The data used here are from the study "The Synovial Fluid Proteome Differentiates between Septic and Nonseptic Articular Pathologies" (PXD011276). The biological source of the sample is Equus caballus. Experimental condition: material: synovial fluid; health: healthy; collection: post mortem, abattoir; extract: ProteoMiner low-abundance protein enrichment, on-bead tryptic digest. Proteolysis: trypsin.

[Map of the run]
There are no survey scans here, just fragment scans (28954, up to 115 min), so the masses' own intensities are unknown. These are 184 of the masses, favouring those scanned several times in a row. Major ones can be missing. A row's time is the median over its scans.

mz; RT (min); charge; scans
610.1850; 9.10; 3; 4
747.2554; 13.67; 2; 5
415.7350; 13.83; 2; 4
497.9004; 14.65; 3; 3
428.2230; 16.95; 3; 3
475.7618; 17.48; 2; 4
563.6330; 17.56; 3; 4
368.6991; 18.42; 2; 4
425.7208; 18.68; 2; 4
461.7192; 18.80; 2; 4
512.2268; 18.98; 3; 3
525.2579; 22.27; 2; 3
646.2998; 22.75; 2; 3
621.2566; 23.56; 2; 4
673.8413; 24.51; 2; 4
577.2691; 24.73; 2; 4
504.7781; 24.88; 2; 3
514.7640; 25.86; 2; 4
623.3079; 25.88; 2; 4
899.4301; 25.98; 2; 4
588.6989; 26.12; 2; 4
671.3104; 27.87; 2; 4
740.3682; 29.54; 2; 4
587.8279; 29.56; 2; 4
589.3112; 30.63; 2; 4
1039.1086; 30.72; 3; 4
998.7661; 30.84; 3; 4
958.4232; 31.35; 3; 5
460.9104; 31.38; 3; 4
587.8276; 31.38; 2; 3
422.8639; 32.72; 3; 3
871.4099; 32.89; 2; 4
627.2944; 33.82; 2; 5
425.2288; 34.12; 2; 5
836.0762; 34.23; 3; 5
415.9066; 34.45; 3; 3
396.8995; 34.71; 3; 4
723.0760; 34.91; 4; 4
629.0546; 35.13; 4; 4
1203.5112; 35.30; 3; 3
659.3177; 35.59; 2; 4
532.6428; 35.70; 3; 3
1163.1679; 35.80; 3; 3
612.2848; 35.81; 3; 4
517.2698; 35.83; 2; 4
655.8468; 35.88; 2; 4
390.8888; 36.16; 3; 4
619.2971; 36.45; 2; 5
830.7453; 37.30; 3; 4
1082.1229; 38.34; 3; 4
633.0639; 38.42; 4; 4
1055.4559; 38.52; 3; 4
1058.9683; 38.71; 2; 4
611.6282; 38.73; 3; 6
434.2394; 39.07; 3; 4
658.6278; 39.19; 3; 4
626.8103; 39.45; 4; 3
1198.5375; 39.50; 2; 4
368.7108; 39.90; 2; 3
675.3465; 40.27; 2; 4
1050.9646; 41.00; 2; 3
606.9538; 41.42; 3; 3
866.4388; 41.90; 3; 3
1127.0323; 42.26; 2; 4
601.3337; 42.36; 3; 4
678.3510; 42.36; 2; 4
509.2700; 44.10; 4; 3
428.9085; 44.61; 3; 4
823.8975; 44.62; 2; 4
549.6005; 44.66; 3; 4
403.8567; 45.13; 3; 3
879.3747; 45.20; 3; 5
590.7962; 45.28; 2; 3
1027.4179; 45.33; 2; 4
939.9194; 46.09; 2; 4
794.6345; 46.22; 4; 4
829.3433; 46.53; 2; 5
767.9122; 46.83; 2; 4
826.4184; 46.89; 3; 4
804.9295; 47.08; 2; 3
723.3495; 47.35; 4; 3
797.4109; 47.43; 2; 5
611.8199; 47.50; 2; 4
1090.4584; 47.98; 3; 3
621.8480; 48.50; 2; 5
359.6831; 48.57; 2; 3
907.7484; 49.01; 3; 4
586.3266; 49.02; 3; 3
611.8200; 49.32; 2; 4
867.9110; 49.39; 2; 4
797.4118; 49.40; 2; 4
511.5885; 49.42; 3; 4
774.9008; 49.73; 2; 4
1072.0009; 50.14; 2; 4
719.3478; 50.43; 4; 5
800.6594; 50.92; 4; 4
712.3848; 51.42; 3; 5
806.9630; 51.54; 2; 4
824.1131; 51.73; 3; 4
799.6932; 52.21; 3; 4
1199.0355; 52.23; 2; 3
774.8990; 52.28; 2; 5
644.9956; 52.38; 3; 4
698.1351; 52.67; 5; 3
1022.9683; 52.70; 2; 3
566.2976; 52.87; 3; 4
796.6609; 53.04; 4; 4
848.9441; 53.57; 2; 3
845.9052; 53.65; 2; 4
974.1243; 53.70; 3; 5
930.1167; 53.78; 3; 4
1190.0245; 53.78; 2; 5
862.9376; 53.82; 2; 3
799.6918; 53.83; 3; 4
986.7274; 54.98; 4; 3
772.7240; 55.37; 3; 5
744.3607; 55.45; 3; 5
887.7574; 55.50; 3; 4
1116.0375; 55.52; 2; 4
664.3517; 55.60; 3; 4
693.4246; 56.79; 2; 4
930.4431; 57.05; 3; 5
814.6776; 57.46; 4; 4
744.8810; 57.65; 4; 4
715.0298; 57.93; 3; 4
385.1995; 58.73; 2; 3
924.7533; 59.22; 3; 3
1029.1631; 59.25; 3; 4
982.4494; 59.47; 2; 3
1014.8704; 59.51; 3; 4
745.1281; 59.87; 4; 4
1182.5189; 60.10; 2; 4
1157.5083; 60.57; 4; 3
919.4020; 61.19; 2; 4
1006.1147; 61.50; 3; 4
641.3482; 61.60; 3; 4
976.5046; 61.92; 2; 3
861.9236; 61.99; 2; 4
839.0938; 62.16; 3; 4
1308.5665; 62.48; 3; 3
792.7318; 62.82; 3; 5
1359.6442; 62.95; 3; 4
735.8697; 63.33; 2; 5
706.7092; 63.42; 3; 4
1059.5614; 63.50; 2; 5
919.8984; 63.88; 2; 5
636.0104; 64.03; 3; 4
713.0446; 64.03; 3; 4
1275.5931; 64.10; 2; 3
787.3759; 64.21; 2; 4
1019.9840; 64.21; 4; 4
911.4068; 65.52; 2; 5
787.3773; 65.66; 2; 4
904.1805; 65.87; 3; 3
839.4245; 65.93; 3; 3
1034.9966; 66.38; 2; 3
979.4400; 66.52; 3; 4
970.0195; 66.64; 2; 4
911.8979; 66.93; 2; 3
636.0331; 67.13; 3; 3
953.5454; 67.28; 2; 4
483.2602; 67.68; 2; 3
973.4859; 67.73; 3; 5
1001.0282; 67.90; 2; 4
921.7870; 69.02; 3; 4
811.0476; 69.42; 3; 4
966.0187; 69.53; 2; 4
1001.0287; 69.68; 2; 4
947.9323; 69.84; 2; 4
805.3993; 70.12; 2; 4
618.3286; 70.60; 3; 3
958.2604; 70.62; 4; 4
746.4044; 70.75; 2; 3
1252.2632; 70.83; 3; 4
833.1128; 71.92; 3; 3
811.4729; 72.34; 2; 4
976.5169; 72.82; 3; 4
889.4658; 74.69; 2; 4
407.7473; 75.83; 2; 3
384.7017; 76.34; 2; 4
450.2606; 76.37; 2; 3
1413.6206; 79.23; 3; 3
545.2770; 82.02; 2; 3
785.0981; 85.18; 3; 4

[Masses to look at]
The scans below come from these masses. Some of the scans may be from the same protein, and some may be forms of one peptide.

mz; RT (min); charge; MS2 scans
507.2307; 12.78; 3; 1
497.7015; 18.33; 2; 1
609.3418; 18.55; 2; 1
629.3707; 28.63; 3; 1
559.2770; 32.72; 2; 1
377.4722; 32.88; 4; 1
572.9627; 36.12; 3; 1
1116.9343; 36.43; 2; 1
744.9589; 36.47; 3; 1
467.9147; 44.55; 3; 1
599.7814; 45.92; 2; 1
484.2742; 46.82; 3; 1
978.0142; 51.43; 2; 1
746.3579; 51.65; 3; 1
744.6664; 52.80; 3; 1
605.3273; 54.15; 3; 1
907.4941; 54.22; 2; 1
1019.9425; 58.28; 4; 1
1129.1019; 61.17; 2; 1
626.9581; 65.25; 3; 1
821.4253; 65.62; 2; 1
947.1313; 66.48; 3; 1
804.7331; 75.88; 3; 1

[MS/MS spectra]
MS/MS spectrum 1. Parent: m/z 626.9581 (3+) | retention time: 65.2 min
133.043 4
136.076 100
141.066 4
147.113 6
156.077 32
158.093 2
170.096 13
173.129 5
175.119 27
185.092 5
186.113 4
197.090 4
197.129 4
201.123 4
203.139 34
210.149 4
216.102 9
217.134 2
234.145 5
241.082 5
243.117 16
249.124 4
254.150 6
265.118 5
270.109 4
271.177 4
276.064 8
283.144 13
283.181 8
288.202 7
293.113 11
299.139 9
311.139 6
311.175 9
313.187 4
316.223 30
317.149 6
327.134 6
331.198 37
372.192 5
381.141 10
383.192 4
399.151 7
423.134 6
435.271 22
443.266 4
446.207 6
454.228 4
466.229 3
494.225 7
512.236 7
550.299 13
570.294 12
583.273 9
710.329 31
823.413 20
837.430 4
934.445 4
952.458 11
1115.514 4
Proposed sequence: EEGTLAYYEIC[+57.0215]DFLR, 0.99
Assignments:
136.076,imm Y
710.329,y5
175.119,y1
435.271,y3
823.413,y6
550.299,y4
952.458,y7
293.113,internal YE
299.139,internal YY-28
583.273,b6-18
276.064,internal C[+57.0215]D
399.151,b4-18
512.236,b5-18
288.202,y2
423.134,internal C[+57.0215]DF
327.134,internal YY
265.118,internal YE-28
241.082,b2-18
934.445,y7-18
133.043,imm C(cam)
271.177,y2-17
1115.514,y8
158.093,y1-17

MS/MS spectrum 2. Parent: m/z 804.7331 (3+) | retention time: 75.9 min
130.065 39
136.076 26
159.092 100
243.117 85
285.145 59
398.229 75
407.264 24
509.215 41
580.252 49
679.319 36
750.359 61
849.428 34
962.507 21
Proposed sequence: ANFDAQQFAGTWLLVAVASSC[+57.0215]R, 0.90
Assignments:
159.092,imm W
750.359,y7
580.252,y5
509.215,y4
679.319,y6
849.428,y8
962.507,y9

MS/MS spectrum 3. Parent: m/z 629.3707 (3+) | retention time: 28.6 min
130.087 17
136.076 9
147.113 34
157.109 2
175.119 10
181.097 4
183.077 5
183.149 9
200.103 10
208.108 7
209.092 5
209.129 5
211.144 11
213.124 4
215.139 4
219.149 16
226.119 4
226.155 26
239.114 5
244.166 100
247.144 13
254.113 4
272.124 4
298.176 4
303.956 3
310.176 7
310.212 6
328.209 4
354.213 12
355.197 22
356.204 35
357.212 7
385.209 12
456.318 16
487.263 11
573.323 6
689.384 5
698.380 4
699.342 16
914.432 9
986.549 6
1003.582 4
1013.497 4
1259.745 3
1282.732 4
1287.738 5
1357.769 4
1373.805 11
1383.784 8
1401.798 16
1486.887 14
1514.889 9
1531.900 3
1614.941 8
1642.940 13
Proposed sequence: AQRPPRPLSPISTIQPK, 0.90
Assignments:
244.166,y2
356.204,b3
147.113,y1
226.155,y2-18
355.197,y3-17
130.087,y1-17
1401.798,b13
1486.887,a14
1642.940,b15
385.209,internal SPIS
354.213,y3-18
1373.805,a13
211.144,internal PL
200.103,b2
1514.889,b14
183.149,internal PL-28
1614.941,a15
1383.784,b13-18
986.549,b9-17
183.077,b2-17
689.384,b6-17
1282.732,b12-18
226.119,internal QP
298.176,internal PLS
328.209,a3
1003.582,b9
215.139,internal TI

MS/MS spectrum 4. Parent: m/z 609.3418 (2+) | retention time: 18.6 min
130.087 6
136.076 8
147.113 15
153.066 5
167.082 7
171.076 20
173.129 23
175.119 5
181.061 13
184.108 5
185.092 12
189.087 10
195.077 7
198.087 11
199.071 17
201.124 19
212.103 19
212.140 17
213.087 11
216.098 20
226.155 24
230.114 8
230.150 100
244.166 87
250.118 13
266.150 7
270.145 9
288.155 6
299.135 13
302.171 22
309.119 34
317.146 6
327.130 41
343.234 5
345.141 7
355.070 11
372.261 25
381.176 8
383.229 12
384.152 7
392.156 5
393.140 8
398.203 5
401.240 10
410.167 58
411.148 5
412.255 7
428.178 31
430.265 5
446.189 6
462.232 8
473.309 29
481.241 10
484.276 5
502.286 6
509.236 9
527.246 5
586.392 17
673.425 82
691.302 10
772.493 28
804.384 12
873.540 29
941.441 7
Proposed sequence: ESQTVSITKPK, 0.99
Assignments:
230.150,internal TK
244.166,y2
673.425,y6
327.130,b3-18
428.178,b4-18
873.540,y8
473.309,y4
772.493,y7
372.261,y3
226.155,y2-18
173.129,internal TV-28
302.171,internal SIT
216.098,internal SQ
212.103,internal QT-18
201.124,internal TV
586.392,y5
199.071,b2-18
212.140,internal TK-18
147.113,y1
198.087,internal SQ-18
401.240,internal TVSI
189.087,a2
270.145,internal TVS-18
230.114,internal QT
345.141,b3
317.146,a3
288.155,internal TVS
130.087,y1-17
446.189,b4
527.246,b5-18
430.265,internal SITK
343.234,internal ITK

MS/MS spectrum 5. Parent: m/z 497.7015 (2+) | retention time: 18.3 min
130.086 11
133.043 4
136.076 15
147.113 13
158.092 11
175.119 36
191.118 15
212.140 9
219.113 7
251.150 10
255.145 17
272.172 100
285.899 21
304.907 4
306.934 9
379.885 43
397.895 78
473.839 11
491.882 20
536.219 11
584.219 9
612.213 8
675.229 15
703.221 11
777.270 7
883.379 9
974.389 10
Proposed sequence: not identified

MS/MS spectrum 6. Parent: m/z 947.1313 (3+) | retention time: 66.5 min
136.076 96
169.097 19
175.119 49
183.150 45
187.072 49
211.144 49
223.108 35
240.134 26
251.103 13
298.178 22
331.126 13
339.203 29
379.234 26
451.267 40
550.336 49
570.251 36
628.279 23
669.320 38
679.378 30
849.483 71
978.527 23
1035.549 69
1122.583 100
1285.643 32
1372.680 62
Proposed sequence: GSGEPAAVC[+57.0215]EISPLVSYSGEGLEVYLR, 0.99
Assignments:
1122.583,y10
136.076,imm Y
849.483,y7
1035.549,y9
1372.680,y12
175.119,y1
187.072,internal GE
550.336,y4
211.144,internal PL
183.150,internal PL-28
451.267,y3
669.320,b8
570.251,b7
223.108,internal SY-28
1285.643,y11
679.378,y5
339.203,internal PAAV
240.134,internal PAA
978.527,y8
628.279,internal PAAVC[+57.0215]E
298.178,internal ISP
169.097,internal PA
331.126,b4
251.103,internal SY

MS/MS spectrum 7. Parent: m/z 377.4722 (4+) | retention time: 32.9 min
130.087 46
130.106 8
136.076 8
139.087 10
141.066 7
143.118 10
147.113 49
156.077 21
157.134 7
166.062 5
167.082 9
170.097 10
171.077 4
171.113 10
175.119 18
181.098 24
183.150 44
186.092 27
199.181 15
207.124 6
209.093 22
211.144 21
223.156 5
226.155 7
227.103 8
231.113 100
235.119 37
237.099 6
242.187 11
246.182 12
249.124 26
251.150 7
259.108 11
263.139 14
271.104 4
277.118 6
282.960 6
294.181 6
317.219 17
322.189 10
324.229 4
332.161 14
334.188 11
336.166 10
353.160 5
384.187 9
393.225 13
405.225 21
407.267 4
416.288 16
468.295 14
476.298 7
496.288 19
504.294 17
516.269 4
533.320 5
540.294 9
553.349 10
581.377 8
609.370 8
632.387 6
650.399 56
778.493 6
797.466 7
Proposed sequence: EFEPLLKPHVAVK, 0.99
Assignments:
650.399,y6
147.113,y1
130.087,y1-17
249.124,a2
405.225,internal PHVA
317.219,y3
504.294,internal PHVAV
416.288,y4
246.182,y2
334.188,internal PHV
259.108,b2-18
553.349,y5
476.298,internal LKPH
277.118,b2
778.493,y7
324.229,internal PLL

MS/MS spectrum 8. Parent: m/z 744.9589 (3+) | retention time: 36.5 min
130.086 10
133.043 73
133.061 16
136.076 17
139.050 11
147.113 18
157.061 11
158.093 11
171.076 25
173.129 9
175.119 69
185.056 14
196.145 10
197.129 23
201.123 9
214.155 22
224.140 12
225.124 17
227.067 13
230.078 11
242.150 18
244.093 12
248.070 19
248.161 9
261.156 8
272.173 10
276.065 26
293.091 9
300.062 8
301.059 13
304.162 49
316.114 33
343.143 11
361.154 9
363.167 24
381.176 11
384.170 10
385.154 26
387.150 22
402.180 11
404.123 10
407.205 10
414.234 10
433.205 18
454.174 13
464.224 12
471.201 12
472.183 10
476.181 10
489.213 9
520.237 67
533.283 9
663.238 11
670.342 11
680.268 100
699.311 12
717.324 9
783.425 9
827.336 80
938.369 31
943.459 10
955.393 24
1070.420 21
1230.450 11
Proposed sequence: QLC[+57.0215]SLDNGDC[+57.0215]DQFC[+57.0215]SEER, 0.99
Assignments:
680.268,y5
827.336,y6
133.043,imm C(cam)
175.119,y1
520.237,y4
304.162,y2
938.369,y7-17
385.154,b3-17
276.065,internal DC[+57.0215]
955.393,y7
214.155,a2
1070.420,y8
248.070,internal C[+57.0215]S
242.150,b2
433.205,y3
225.124,b2-17
224.140,b2-18
471.201,b4-18
699.311,b6-18
244.093,internal DQ
230.078,internal DN
343.143,internal LC[+57.0215]S-18
1230.450,y9
158.093,y1-17
402.180,b3
663.238,y5-17
472.183,b4-17
476.181,internal C[+57.0215]SLD
384.170,b3-18
404.123,internal C[+57.0215]DQ
201.123,internal SL
489.213,b4
717.324,b6
361.154,internal LC[+57.0215]S
173.129,internal SL-28
Apparently also in the isolation window: DSDNLC[+57.0215]LHFNPR, charge 2, m/z 744.34; its peaks: y2 272.173, y4 533.283, y5 670.342, y6 783.425, y7 943.459

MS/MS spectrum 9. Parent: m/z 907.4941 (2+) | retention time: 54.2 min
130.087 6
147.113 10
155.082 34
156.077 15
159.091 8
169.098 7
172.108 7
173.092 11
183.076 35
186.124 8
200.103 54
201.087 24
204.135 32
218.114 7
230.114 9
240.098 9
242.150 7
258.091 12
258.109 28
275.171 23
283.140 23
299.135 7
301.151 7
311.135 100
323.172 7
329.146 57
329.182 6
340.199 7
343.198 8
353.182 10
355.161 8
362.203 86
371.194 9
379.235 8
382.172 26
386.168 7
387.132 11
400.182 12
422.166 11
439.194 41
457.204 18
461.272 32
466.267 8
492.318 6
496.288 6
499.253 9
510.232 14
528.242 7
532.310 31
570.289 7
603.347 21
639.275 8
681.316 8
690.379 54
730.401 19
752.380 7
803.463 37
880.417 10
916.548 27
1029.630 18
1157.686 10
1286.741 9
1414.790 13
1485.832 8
Proposed sequence: EAQAGAEQLLLSAAVSAGK, 0.90
Assignments:
311.135,b3-18
362.203,y4
329.146,b3
200.103,internal AQ
690.379,y8
439.194,b5-18
803.463,y9
183.076,b2-18
204.135,y2
461.272,y5
532.310,y6
258.109,internal EQ
916.548,y10
382.172,b4-18
201.087,b2
275.171,y3
603.347,y7
1029.630,y11
457.204,b5
510.232,b6-18
1414.790,y15
400.182,b4
173.092,a2
1157.686,y12
880.417,b9-18
353.182,internal EQL-18
147.113,y1
230.114,internal SAA
240.098,internal EQ-18
1286.741,y13
371.194,internal EQL
186.124,y2-18
1485.832,y16
343.198,internal LSAA
639.275,b7-18
528.242,b6
386.168,internal GAEQ
242.150,internal QL
172.108,internal AQ-28
301.151,a3
130.087,y1-17
329.182,internal SAAV

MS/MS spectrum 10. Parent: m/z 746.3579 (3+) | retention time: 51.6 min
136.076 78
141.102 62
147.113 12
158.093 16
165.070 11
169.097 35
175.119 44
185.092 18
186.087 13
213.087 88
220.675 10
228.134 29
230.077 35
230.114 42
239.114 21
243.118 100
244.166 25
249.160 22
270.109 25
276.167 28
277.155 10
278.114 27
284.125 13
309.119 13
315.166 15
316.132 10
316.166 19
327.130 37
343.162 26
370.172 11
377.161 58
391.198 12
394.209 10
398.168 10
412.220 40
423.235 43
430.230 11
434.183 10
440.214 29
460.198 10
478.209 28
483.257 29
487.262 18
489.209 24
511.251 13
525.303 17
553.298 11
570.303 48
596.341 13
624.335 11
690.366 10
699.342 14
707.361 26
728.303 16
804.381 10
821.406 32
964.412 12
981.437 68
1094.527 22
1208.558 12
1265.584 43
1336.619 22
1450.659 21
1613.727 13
Proposed sequence: APDGGLLYNAGNIC[+57.0215]NHFFTR, 0.99
Assignments:
213.087,internal PD
136.076,imm Y
981.437,y7
141.102,a2
570.303,y4
175.119,y1
1265.584,y10
423.235,y3
327.130,internal PDGG
230.077,internal DGG
169.097,b2
821.406,y6
440.214,internal PDGGL
483.257,a6
228.134,internal NI
276.167,y2
278.114,internal YN
343.162,internal DGGL
707.361,y5
270.109,internal PDG
249.160,internal LY-28
1336.619,y11
1094.527,y8
1450.659,y12
185.092,internal PD-28
158.093,y1-17
511.251,b6
284.125,b3
596.341,a7
186.087,internal NA
1613.727,y13
964.412,y7-17
391.198,internal LYN
1208.558,y9
624.335,b7
370.172,a5
553.298,internal PDGGLL
277.155,internal LY
398.168,b5
804.381,y6-17

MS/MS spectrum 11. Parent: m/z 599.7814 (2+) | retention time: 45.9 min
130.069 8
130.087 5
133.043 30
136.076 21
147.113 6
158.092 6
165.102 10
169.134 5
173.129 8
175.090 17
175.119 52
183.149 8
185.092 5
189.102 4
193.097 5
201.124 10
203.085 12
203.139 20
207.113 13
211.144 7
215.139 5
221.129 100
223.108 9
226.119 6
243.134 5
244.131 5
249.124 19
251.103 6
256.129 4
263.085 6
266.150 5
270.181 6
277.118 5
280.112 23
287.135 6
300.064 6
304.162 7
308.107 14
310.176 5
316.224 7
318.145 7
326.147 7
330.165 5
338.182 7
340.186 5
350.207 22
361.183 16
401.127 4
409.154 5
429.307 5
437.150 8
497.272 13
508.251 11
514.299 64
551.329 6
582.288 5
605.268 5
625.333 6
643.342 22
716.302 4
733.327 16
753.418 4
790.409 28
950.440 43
Proposed sequence: TFC[+57.0215]FEPLER, 0.99
Assignments:
221.129,a2
514.299,y4
175.119,y1
950.440,y7
133.043,imm C(cam)
790.409,y6
280.112,internal FC[+57.0215]-28
643.342,y5
249.124,b2
308.107,internal FC[+57.0215]
497.272,y4-17
183.149,internal PL-28
437.150,internal C[+57.0215]FE
304.162,y2
211.144,internal PL
625.333,y5-18
287.135,y2-17
158.092,y1-17
340.186,internal EPL
243.134,internal LE
277.118,internal FE
215.139,internal LE-28
409.154,b3

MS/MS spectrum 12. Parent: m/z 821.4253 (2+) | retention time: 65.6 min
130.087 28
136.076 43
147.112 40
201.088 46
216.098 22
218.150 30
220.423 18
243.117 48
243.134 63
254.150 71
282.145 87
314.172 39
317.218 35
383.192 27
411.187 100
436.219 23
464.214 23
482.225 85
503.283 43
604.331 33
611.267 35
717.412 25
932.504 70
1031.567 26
Proposed sequence: [-17.0265]-QGLEAEVSQLTGEVAK, 0.99
Assignments:
411.187,b4
282.145,b3
482.225,b5
254.150,a3
932.504,y9
243.134,internal LE
201.088,internal EA
503.283,y5
147.112,y1
314.172,internal LEA
611.267,b6
317.218,y3
604.331,y6
218.150,y2
130.087,y1-17
383.192,a4
1031.567,y10
717.412,y7
464.214,b5-18
216.098,internal SQ

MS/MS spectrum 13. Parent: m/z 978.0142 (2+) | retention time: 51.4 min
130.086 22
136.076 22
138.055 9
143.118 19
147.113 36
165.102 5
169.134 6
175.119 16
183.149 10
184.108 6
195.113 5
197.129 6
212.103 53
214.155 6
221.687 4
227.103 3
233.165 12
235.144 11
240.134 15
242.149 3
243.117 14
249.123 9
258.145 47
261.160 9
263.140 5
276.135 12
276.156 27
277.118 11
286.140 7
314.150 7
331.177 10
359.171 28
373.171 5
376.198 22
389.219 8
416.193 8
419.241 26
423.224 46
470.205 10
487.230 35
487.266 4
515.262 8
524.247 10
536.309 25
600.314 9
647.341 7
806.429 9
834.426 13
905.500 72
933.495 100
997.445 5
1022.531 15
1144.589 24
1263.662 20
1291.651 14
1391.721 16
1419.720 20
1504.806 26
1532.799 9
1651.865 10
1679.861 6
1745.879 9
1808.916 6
Proposed sequence: YVRPGGGFVPNFQLFEK, 0.99
Assignments:
933.495,b9
905.500,a9
212.103,internal PN
258.145,y2-18
423.224,y3
147.113,y1
487.230,internal PNFQ
359.171,internal PNF
276.156,y2
1504.806,a14
419.241,b3
536.309,y4
1144.589,b11
136.076,imm Y
130.086,y1-17
1419.720,b13
1263.662,a12
1391.721,a13
1022.531,y8
1291.651,b12
834.426,b8
276.135,internal FQ
233.165,internal LF-28
235.144,a2
277.118,internal FE
261.160,internal LF
249.123,internal FE-28
806.429,a8
600.314,internal PNFQL
1532.799,b14
515.262,internal PGGGFV
416.193,internal PGGGF
389.219,internal FQL
647.341,y5-17
169.134,internal VP-28
214.155,internal QL-28
197.129,internal VP
1679.861,b15
184.108,internal PN-28
1808.916,b16
263.140,b2
242.149,internal QL

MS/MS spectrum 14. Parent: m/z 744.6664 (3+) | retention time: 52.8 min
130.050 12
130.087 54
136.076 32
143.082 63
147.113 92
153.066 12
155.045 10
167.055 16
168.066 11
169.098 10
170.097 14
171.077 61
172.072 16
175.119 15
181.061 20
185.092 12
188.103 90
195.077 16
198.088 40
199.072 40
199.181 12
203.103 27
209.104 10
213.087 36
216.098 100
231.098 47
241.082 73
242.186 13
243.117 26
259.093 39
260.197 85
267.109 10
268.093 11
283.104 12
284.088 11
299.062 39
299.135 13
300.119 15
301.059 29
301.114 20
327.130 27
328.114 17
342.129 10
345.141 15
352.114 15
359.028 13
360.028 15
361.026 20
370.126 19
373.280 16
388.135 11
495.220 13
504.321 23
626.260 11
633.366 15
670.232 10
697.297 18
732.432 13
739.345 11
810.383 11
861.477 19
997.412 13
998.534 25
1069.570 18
Proposed sequence: NTEEEEGNEMAHEVEMIIK, 0.99
Assignments:
216.098,b2
147.113,y1
188.103,a2
260.197,y2
241.082,internal EE-18
130.087,y1-17
231.098,internal TE
199.072,b2-17
198.088,b2-18
259.093,internal EE
213.087,internal TE-18
203.103,internal TE-28
327.130,b3-18
998.534,y8
504.321,y4
301.114,internal EGN
861.477,y7
370.126,internal EEE-18
1069.570,y9
328.114,b3-17
373.280,y3
172.072,internal GN
345.141,b3
633.366,y5
242.186,y2-18
495.220,internal HEVE
732.432,y6
283.104,internal EGN-18
388.135,internal EEE
209.104,internal AH
267.109,internal HE

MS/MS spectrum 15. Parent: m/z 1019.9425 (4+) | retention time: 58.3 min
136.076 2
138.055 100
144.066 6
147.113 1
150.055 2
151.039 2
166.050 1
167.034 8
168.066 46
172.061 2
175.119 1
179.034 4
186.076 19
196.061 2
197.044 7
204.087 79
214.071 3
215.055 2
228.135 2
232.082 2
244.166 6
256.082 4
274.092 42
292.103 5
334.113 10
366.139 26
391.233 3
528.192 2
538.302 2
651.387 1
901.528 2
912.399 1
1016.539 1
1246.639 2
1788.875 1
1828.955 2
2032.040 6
Proposed sequence: VQGAN[+2245.7990]LTEDHILFFPK isolated at M+2, 0.90
Assignments:
138.055,oxonium HexNAc fragment
204.087,oxonium HexNAc
168.066,oxonium HexNAc-2H2O
274.092,oxonium NeuAc-H2O
366.139,oxonium HexHexNAc
186.076,oxonium HexNAc-H2O
144.066,oxonium HexNAc fragment
2032.040,Y1
244.166,y2
292.103,oxonium NeuAc
391.233,y3
1246.639,y10
1828.955,Y0
901.528,y7
528.192,oxonium Hex2HexNAc
228.135,b2
538.302,y4
651.387,y5
147.113,y1

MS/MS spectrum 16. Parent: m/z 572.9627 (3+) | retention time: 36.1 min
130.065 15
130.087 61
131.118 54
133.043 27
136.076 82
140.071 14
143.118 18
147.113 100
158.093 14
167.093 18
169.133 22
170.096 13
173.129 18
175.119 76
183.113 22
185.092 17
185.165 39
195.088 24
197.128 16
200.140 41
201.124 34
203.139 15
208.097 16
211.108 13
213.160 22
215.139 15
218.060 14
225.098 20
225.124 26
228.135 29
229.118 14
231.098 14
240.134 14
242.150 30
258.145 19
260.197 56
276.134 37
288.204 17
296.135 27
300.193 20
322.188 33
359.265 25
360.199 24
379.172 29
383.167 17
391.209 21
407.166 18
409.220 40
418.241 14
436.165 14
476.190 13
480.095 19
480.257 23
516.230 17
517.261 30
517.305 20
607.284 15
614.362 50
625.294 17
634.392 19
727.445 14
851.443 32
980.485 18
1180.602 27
Proposed sequence: IQTGHSLEGC[+57.0215]FQVIK, 0.99
Assignments:
147.113,y1
130.087,y1-17
260.197,y2
851.443,y7
242.150,b2
296.135,internal TGH
1180.602,y10
133.043,imm C(cam)
225.124,b2-17
359.265,y3
360.199,b7-18^2
634.392,y5
980.485,y8
383.167,internal TGHS
607.284,b6-17
436.165,internal C[+57.0215]FQ

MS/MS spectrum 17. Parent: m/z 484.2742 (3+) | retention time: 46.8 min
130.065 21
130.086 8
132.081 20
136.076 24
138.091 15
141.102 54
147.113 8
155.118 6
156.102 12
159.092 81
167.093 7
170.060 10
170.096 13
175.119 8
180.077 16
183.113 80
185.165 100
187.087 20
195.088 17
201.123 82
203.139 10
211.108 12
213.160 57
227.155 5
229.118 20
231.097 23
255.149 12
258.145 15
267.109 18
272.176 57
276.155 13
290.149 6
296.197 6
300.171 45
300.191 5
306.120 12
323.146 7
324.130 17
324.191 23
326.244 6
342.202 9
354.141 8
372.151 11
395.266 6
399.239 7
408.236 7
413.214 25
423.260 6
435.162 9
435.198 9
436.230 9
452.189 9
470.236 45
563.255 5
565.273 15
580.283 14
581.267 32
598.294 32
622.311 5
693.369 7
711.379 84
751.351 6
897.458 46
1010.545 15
Proposed sequence: EVLVLWLQGHEK, 0.99
Assignments:
185.165,internal VL-28
711.379,y6
201.123,a2
159.092,imm W
213.160,internal VL
272.176,internal LW-28
897.458,y7
470.236,y4
300.171,internal LW
598.294,y5
581.267,y5-17
413.214,y3
324.191,b3-18
229.118,b2
267.109,internal HE
195.088,internal GH
324.130,internal GHE
258.145,y2-18
1010.545,y8
580.283,y5-18
276.155,y2
306.120,internal GHE-18
211.108,b2-18
342.202,b3
436.230,internal LQGH
452.189,internal QGHE
147.113,y1
130.086,y1-17
323.146,internal QGH
693.369,y6-18
399.239,internal VLW
408.236,y10^3
167.093,internal GH-28
326.244,internal LVL
423.260,b4-18

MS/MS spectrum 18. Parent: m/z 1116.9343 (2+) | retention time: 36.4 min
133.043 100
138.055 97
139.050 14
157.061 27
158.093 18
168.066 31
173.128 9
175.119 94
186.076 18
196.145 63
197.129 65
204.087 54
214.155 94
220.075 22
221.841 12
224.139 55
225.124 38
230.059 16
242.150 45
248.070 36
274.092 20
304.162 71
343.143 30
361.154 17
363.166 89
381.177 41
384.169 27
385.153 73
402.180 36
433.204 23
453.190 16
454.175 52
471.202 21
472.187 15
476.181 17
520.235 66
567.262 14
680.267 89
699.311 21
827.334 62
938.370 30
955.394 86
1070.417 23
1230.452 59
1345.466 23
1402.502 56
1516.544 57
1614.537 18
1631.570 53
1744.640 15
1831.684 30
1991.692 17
Same neutral mass as scan 8, in a different charge state and at about the same time. Recurring here: scan 8's y2, y3, y4, y5, y6, y7, y8 and y9.
Proposed sequence: QLC[+57.0215]SLDNGDC[+57.0215]DQFC[+57.0215]SEER, 0.99
Assignments:
133.043,imm C(cam)
175.119,y1
214.155,a2
680.267,y5
955.394,y7
385.153,b3-17
304.162,y2
520.235,y4
827.334,y6
1230.452,y9
1516.544,y12
1402.502,y11
224.139,b2-18
1631.570,y13
242.150,b2
225.124,b2-17
248.070,internal C[+57.0215]S
402.180,b3
343.143,internal LC[+57.0215]S-18
938.370,y7-17
1831.684,y15
384.169,b3-18
1345.466,y10
433.204,y3
1070.417,y8
220.075,internal C[+57.0215]S-28
699.311,b6-18
471.202,b4-18
1614.537,y13-17
158.093,y1-17
476.181,internal C[+57.0215]SLD
361.154,internal LC[+57.0215]S
230.059,internal C[+57.0215]S-18
472.187,b4-17
1744.640,y14

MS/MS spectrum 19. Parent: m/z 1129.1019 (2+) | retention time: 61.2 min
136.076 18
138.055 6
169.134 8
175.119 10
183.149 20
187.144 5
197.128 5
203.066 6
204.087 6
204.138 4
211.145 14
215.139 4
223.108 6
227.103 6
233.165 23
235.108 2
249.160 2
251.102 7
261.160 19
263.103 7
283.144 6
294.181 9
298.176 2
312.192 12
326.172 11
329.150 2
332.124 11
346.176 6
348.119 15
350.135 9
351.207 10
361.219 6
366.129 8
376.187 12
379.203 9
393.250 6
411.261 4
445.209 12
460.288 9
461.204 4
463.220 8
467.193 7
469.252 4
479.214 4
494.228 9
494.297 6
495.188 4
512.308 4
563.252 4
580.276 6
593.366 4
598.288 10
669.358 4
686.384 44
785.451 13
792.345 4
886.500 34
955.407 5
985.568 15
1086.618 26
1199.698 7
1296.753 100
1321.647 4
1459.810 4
Proposed sequence: LPSLEEYEPRGPGRPLYQR, 0.80; or something else, 0.20
Assignments:
183.149,a2
136.076,imm Y
211.145,b2
175.119,y1
393.250,b4-18
411.261,b4
298.176,b3

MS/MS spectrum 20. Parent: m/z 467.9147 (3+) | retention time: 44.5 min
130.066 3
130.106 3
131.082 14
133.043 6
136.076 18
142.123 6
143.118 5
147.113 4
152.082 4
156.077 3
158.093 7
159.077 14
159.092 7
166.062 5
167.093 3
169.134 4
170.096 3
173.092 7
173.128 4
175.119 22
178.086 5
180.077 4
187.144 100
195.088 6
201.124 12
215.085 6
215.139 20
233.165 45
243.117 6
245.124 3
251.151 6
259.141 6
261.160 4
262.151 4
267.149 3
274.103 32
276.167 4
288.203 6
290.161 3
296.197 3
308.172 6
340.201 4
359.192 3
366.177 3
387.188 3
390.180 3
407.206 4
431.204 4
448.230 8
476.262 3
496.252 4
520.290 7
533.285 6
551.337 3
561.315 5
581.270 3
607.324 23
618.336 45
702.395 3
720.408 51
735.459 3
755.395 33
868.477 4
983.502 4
Proposed sequence: FISADIHGIWSR, 0.99
Assignments:
233.165,a2
618.336,y5
755.395,y6
274.103,internal SAD
175.119,y1
448.230,y3
159.092,imm W
158.093,y1-17
308.172,internal IHG
561.315,y4
868.477,y7
262.151,y2
431.204,y3-17
983.502,y8
261.160,b2
387.188,internal ISAD
245.124,y2-17
366.177,internal DIH

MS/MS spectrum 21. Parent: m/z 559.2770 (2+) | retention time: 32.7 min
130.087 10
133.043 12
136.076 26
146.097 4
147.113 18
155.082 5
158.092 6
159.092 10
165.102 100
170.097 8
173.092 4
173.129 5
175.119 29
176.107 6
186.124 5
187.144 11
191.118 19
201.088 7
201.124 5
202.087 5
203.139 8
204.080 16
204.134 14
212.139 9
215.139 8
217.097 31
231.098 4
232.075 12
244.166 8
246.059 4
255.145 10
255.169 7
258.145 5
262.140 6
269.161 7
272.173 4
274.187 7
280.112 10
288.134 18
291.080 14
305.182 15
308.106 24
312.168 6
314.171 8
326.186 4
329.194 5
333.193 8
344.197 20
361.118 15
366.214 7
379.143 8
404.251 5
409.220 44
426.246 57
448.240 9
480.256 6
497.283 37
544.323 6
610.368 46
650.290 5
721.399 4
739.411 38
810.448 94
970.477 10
Proposed sequence: FC[+57.0215]AELAPGPR, 0.99
Assignments:
810.448,y8
426.246,y4
610.368,y6
409.220,y4-17
739.411,y7
497.283,y5
175.119,y1
308.106,b2
204.080,internal C[+57.0215]A-28
361.118,internal C[+57.0215]AE
232.075,internal C[+57.0215]A
133.043,imm C(cam)
255.145,y2-17
970.477,y9
280.112,a2
314.171,internal AEL
379.143,b3
201.088,internal AE
480.256,y5-17
312.168,y3-17
158.092,y1-17
155.082,internal PG
329.194,y3
173.092,internal AE-28
272.173,y2
721.399,y7-18

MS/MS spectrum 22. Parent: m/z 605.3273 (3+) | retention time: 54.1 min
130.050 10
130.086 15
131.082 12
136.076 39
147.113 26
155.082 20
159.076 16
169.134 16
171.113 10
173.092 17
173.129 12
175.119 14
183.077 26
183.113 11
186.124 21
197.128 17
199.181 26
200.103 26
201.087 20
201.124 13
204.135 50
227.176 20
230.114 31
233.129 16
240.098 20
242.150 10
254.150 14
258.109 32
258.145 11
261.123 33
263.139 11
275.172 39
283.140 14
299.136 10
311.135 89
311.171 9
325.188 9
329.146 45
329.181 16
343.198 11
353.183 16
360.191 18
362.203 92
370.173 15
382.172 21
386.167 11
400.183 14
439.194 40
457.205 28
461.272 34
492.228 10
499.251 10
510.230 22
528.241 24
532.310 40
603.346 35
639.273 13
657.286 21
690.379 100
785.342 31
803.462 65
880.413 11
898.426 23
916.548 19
The same neutral mass as scan 9, in a different charge state and at about the same time. Recurring here: that scan's y3, y4, y5, y6, y7, y8, y9 and y10.
Proposed sequence: EAQAGAEQLLLSAAVSAGK, 0.99
Assignments:
690.379,y8
362.203,y4
311.135,b3-18
803.462,y9
204.135,y2
329.146,b3
532.310,y6
439.194,b5-18
275.172,y3
603.346,y7
461.272,y5
258.109,internal EQ
785.342,b8
230.114,internal SAA
457.205,b5
199.181,internal LL-28
200.103,internal AQ
183.077,b2-18
147.113,y1
528.241,b6
898.426,b9
510.230,b6-18
382.172,b4-18
186.124,y2-18
657.286,b7
227.176,internal LL
201.087,b2
240.098,internal EQ-18
916.548,y10
173.092,a2
329.181,internal SAAV
159.076,internal SA
130.086,y1-17
400.183,b4
639.273,b7-18
201.124,internal LS
173.129,internal LS-28
131.082,internal SA-28
258.145,y3-17
343.198,internal LSAA
880.413,b9-18
386.167,internal GAEQ
183.113,internal LS-18
242.150,internal QL
171.113,internal AV

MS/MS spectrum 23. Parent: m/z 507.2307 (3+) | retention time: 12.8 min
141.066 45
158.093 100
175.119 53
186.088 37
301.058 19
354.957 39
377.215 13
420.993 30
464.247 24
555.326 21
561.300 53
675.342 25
Proposed sequence: NADSADRDNPSTTR, 0.90
Assignments:
158.093,a2
561.300,y5
175.119,y1
186.088,b2
675.342,y6
464.247,y4
377.215,y3

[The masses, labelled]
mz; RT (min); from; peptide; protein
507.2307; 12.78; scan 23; NADSADRDNPSTTR; UAP1L1
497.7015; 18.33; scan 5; not assigned; -
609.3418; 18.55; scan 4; ESQTVSITKPK; Ig-like domain-containing protein (H9GZV1)
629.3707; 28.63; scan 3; AQRPPRPLSPISTIQPK; TRAF2
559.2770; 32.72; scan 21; FC[+57.0215]AELAPGPR; UAP1L1
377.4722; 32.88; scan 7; EFEPLLKPHVAVK; UAP1L1
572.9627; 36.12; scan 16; IQTGHSLEGC[+57.0215]FQVIK; UBA6
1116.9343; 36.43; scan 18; QLC[+57.0215]SLDNGDC[+57.0215]DQFC[+57.0215]SEER; F10
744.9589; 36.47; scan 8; QLC[+57.0215]SLDNGDC[+57.0215]DQFC[+57.0215]SEER; F10
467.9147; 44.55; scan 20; FISADIHGIWSR; UBA6
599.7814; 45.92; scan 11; TFC[+57.0215]FEPLER; UBA6
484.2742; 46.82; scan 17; EVLVLWLQGHEK; Ig-like domain-containing protein (H9GZV1)
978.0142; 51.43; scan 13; YVRPGGGFVPNFQLFEK; GPX3
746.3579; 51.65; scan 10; APDGGLLYNAGNIC[+57.0215]NHFFTR; UAP1L1
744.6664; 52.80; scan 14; NTEEEEGNEMAHEVEMIIK; F10
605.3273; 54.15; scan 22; EAQAGAEQLLLSAAVSAGK; CHI3L1
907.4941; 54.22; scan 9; EAQAGAEQLLLSAAVSAGK; CHI3L1
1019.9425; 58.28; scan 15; VQGAN[+2245.7990]LTEDHILFFPK isolated at M+2; TRAF2
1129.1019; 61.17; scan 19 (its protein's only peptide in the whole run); LPSLEEYEPRGPGRPLYQR (uncertain); HELZ, if the peptide is right (rests on one peptide)
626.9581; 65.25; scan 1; EEGTLAYYEIC[+57.0215]DFLR; CHI3L1
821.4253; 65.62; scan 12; [-17.0265]-QGLEAEVSQLTGEVAK; DIAPH1
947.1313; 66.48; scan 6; GSGEPAAVC[+57.0215]EISPLVSYSGEGLEVYLR; UAP1L1
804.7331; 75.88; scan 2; ANFDAQQFAGTWLLVAVASSC[+57.0215]R; TRAF2

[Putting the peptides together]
- Scans 1, 9 and 22: 2 peptides of Chitinase-3-like protein 1 (CHI3L1, A0A3Q2LG11). These scans cover residues 168-186 and 294-308 of its 387 residues.
- Scans 2, 3 and 15: 3 peptides of TNF receptor associated factor 2 (TRAF2, A0A9L0R9Q4). These scans cover residues 126-164 and 272-287 of its 332 residues.
- Scans 4 and 17: 2 peptides of Ig-like domain-containing protein (H9GZV1). These scans cover residues 221-231 and 268-279 of its 362 residues.
- Scans 6, 7, 10, 21 and 23: 5 peptides of UDP-N-acetylhexosamine pyrophosphorylase-like protein 1 (UAP1L1, A0A3Q2GW03). These scans cover residues 22-31, 319-338, 347-359, 411-424 and 458-484 of its 504 residues.
- Scans 8, 14 and 18: 2 peptides of Coagulation factor X (F10, F6TDH5). These scans cover residues 127-144 and 293-311 of its 485 residues.
- Scans 11, 16 and 20: 3 peptides of Ubiquitin-like modifier-activating enzyme 6 (UBA6, F6SA09). These scans cover residues 183-194, 296-304 and 673-687 of its 1058 residues.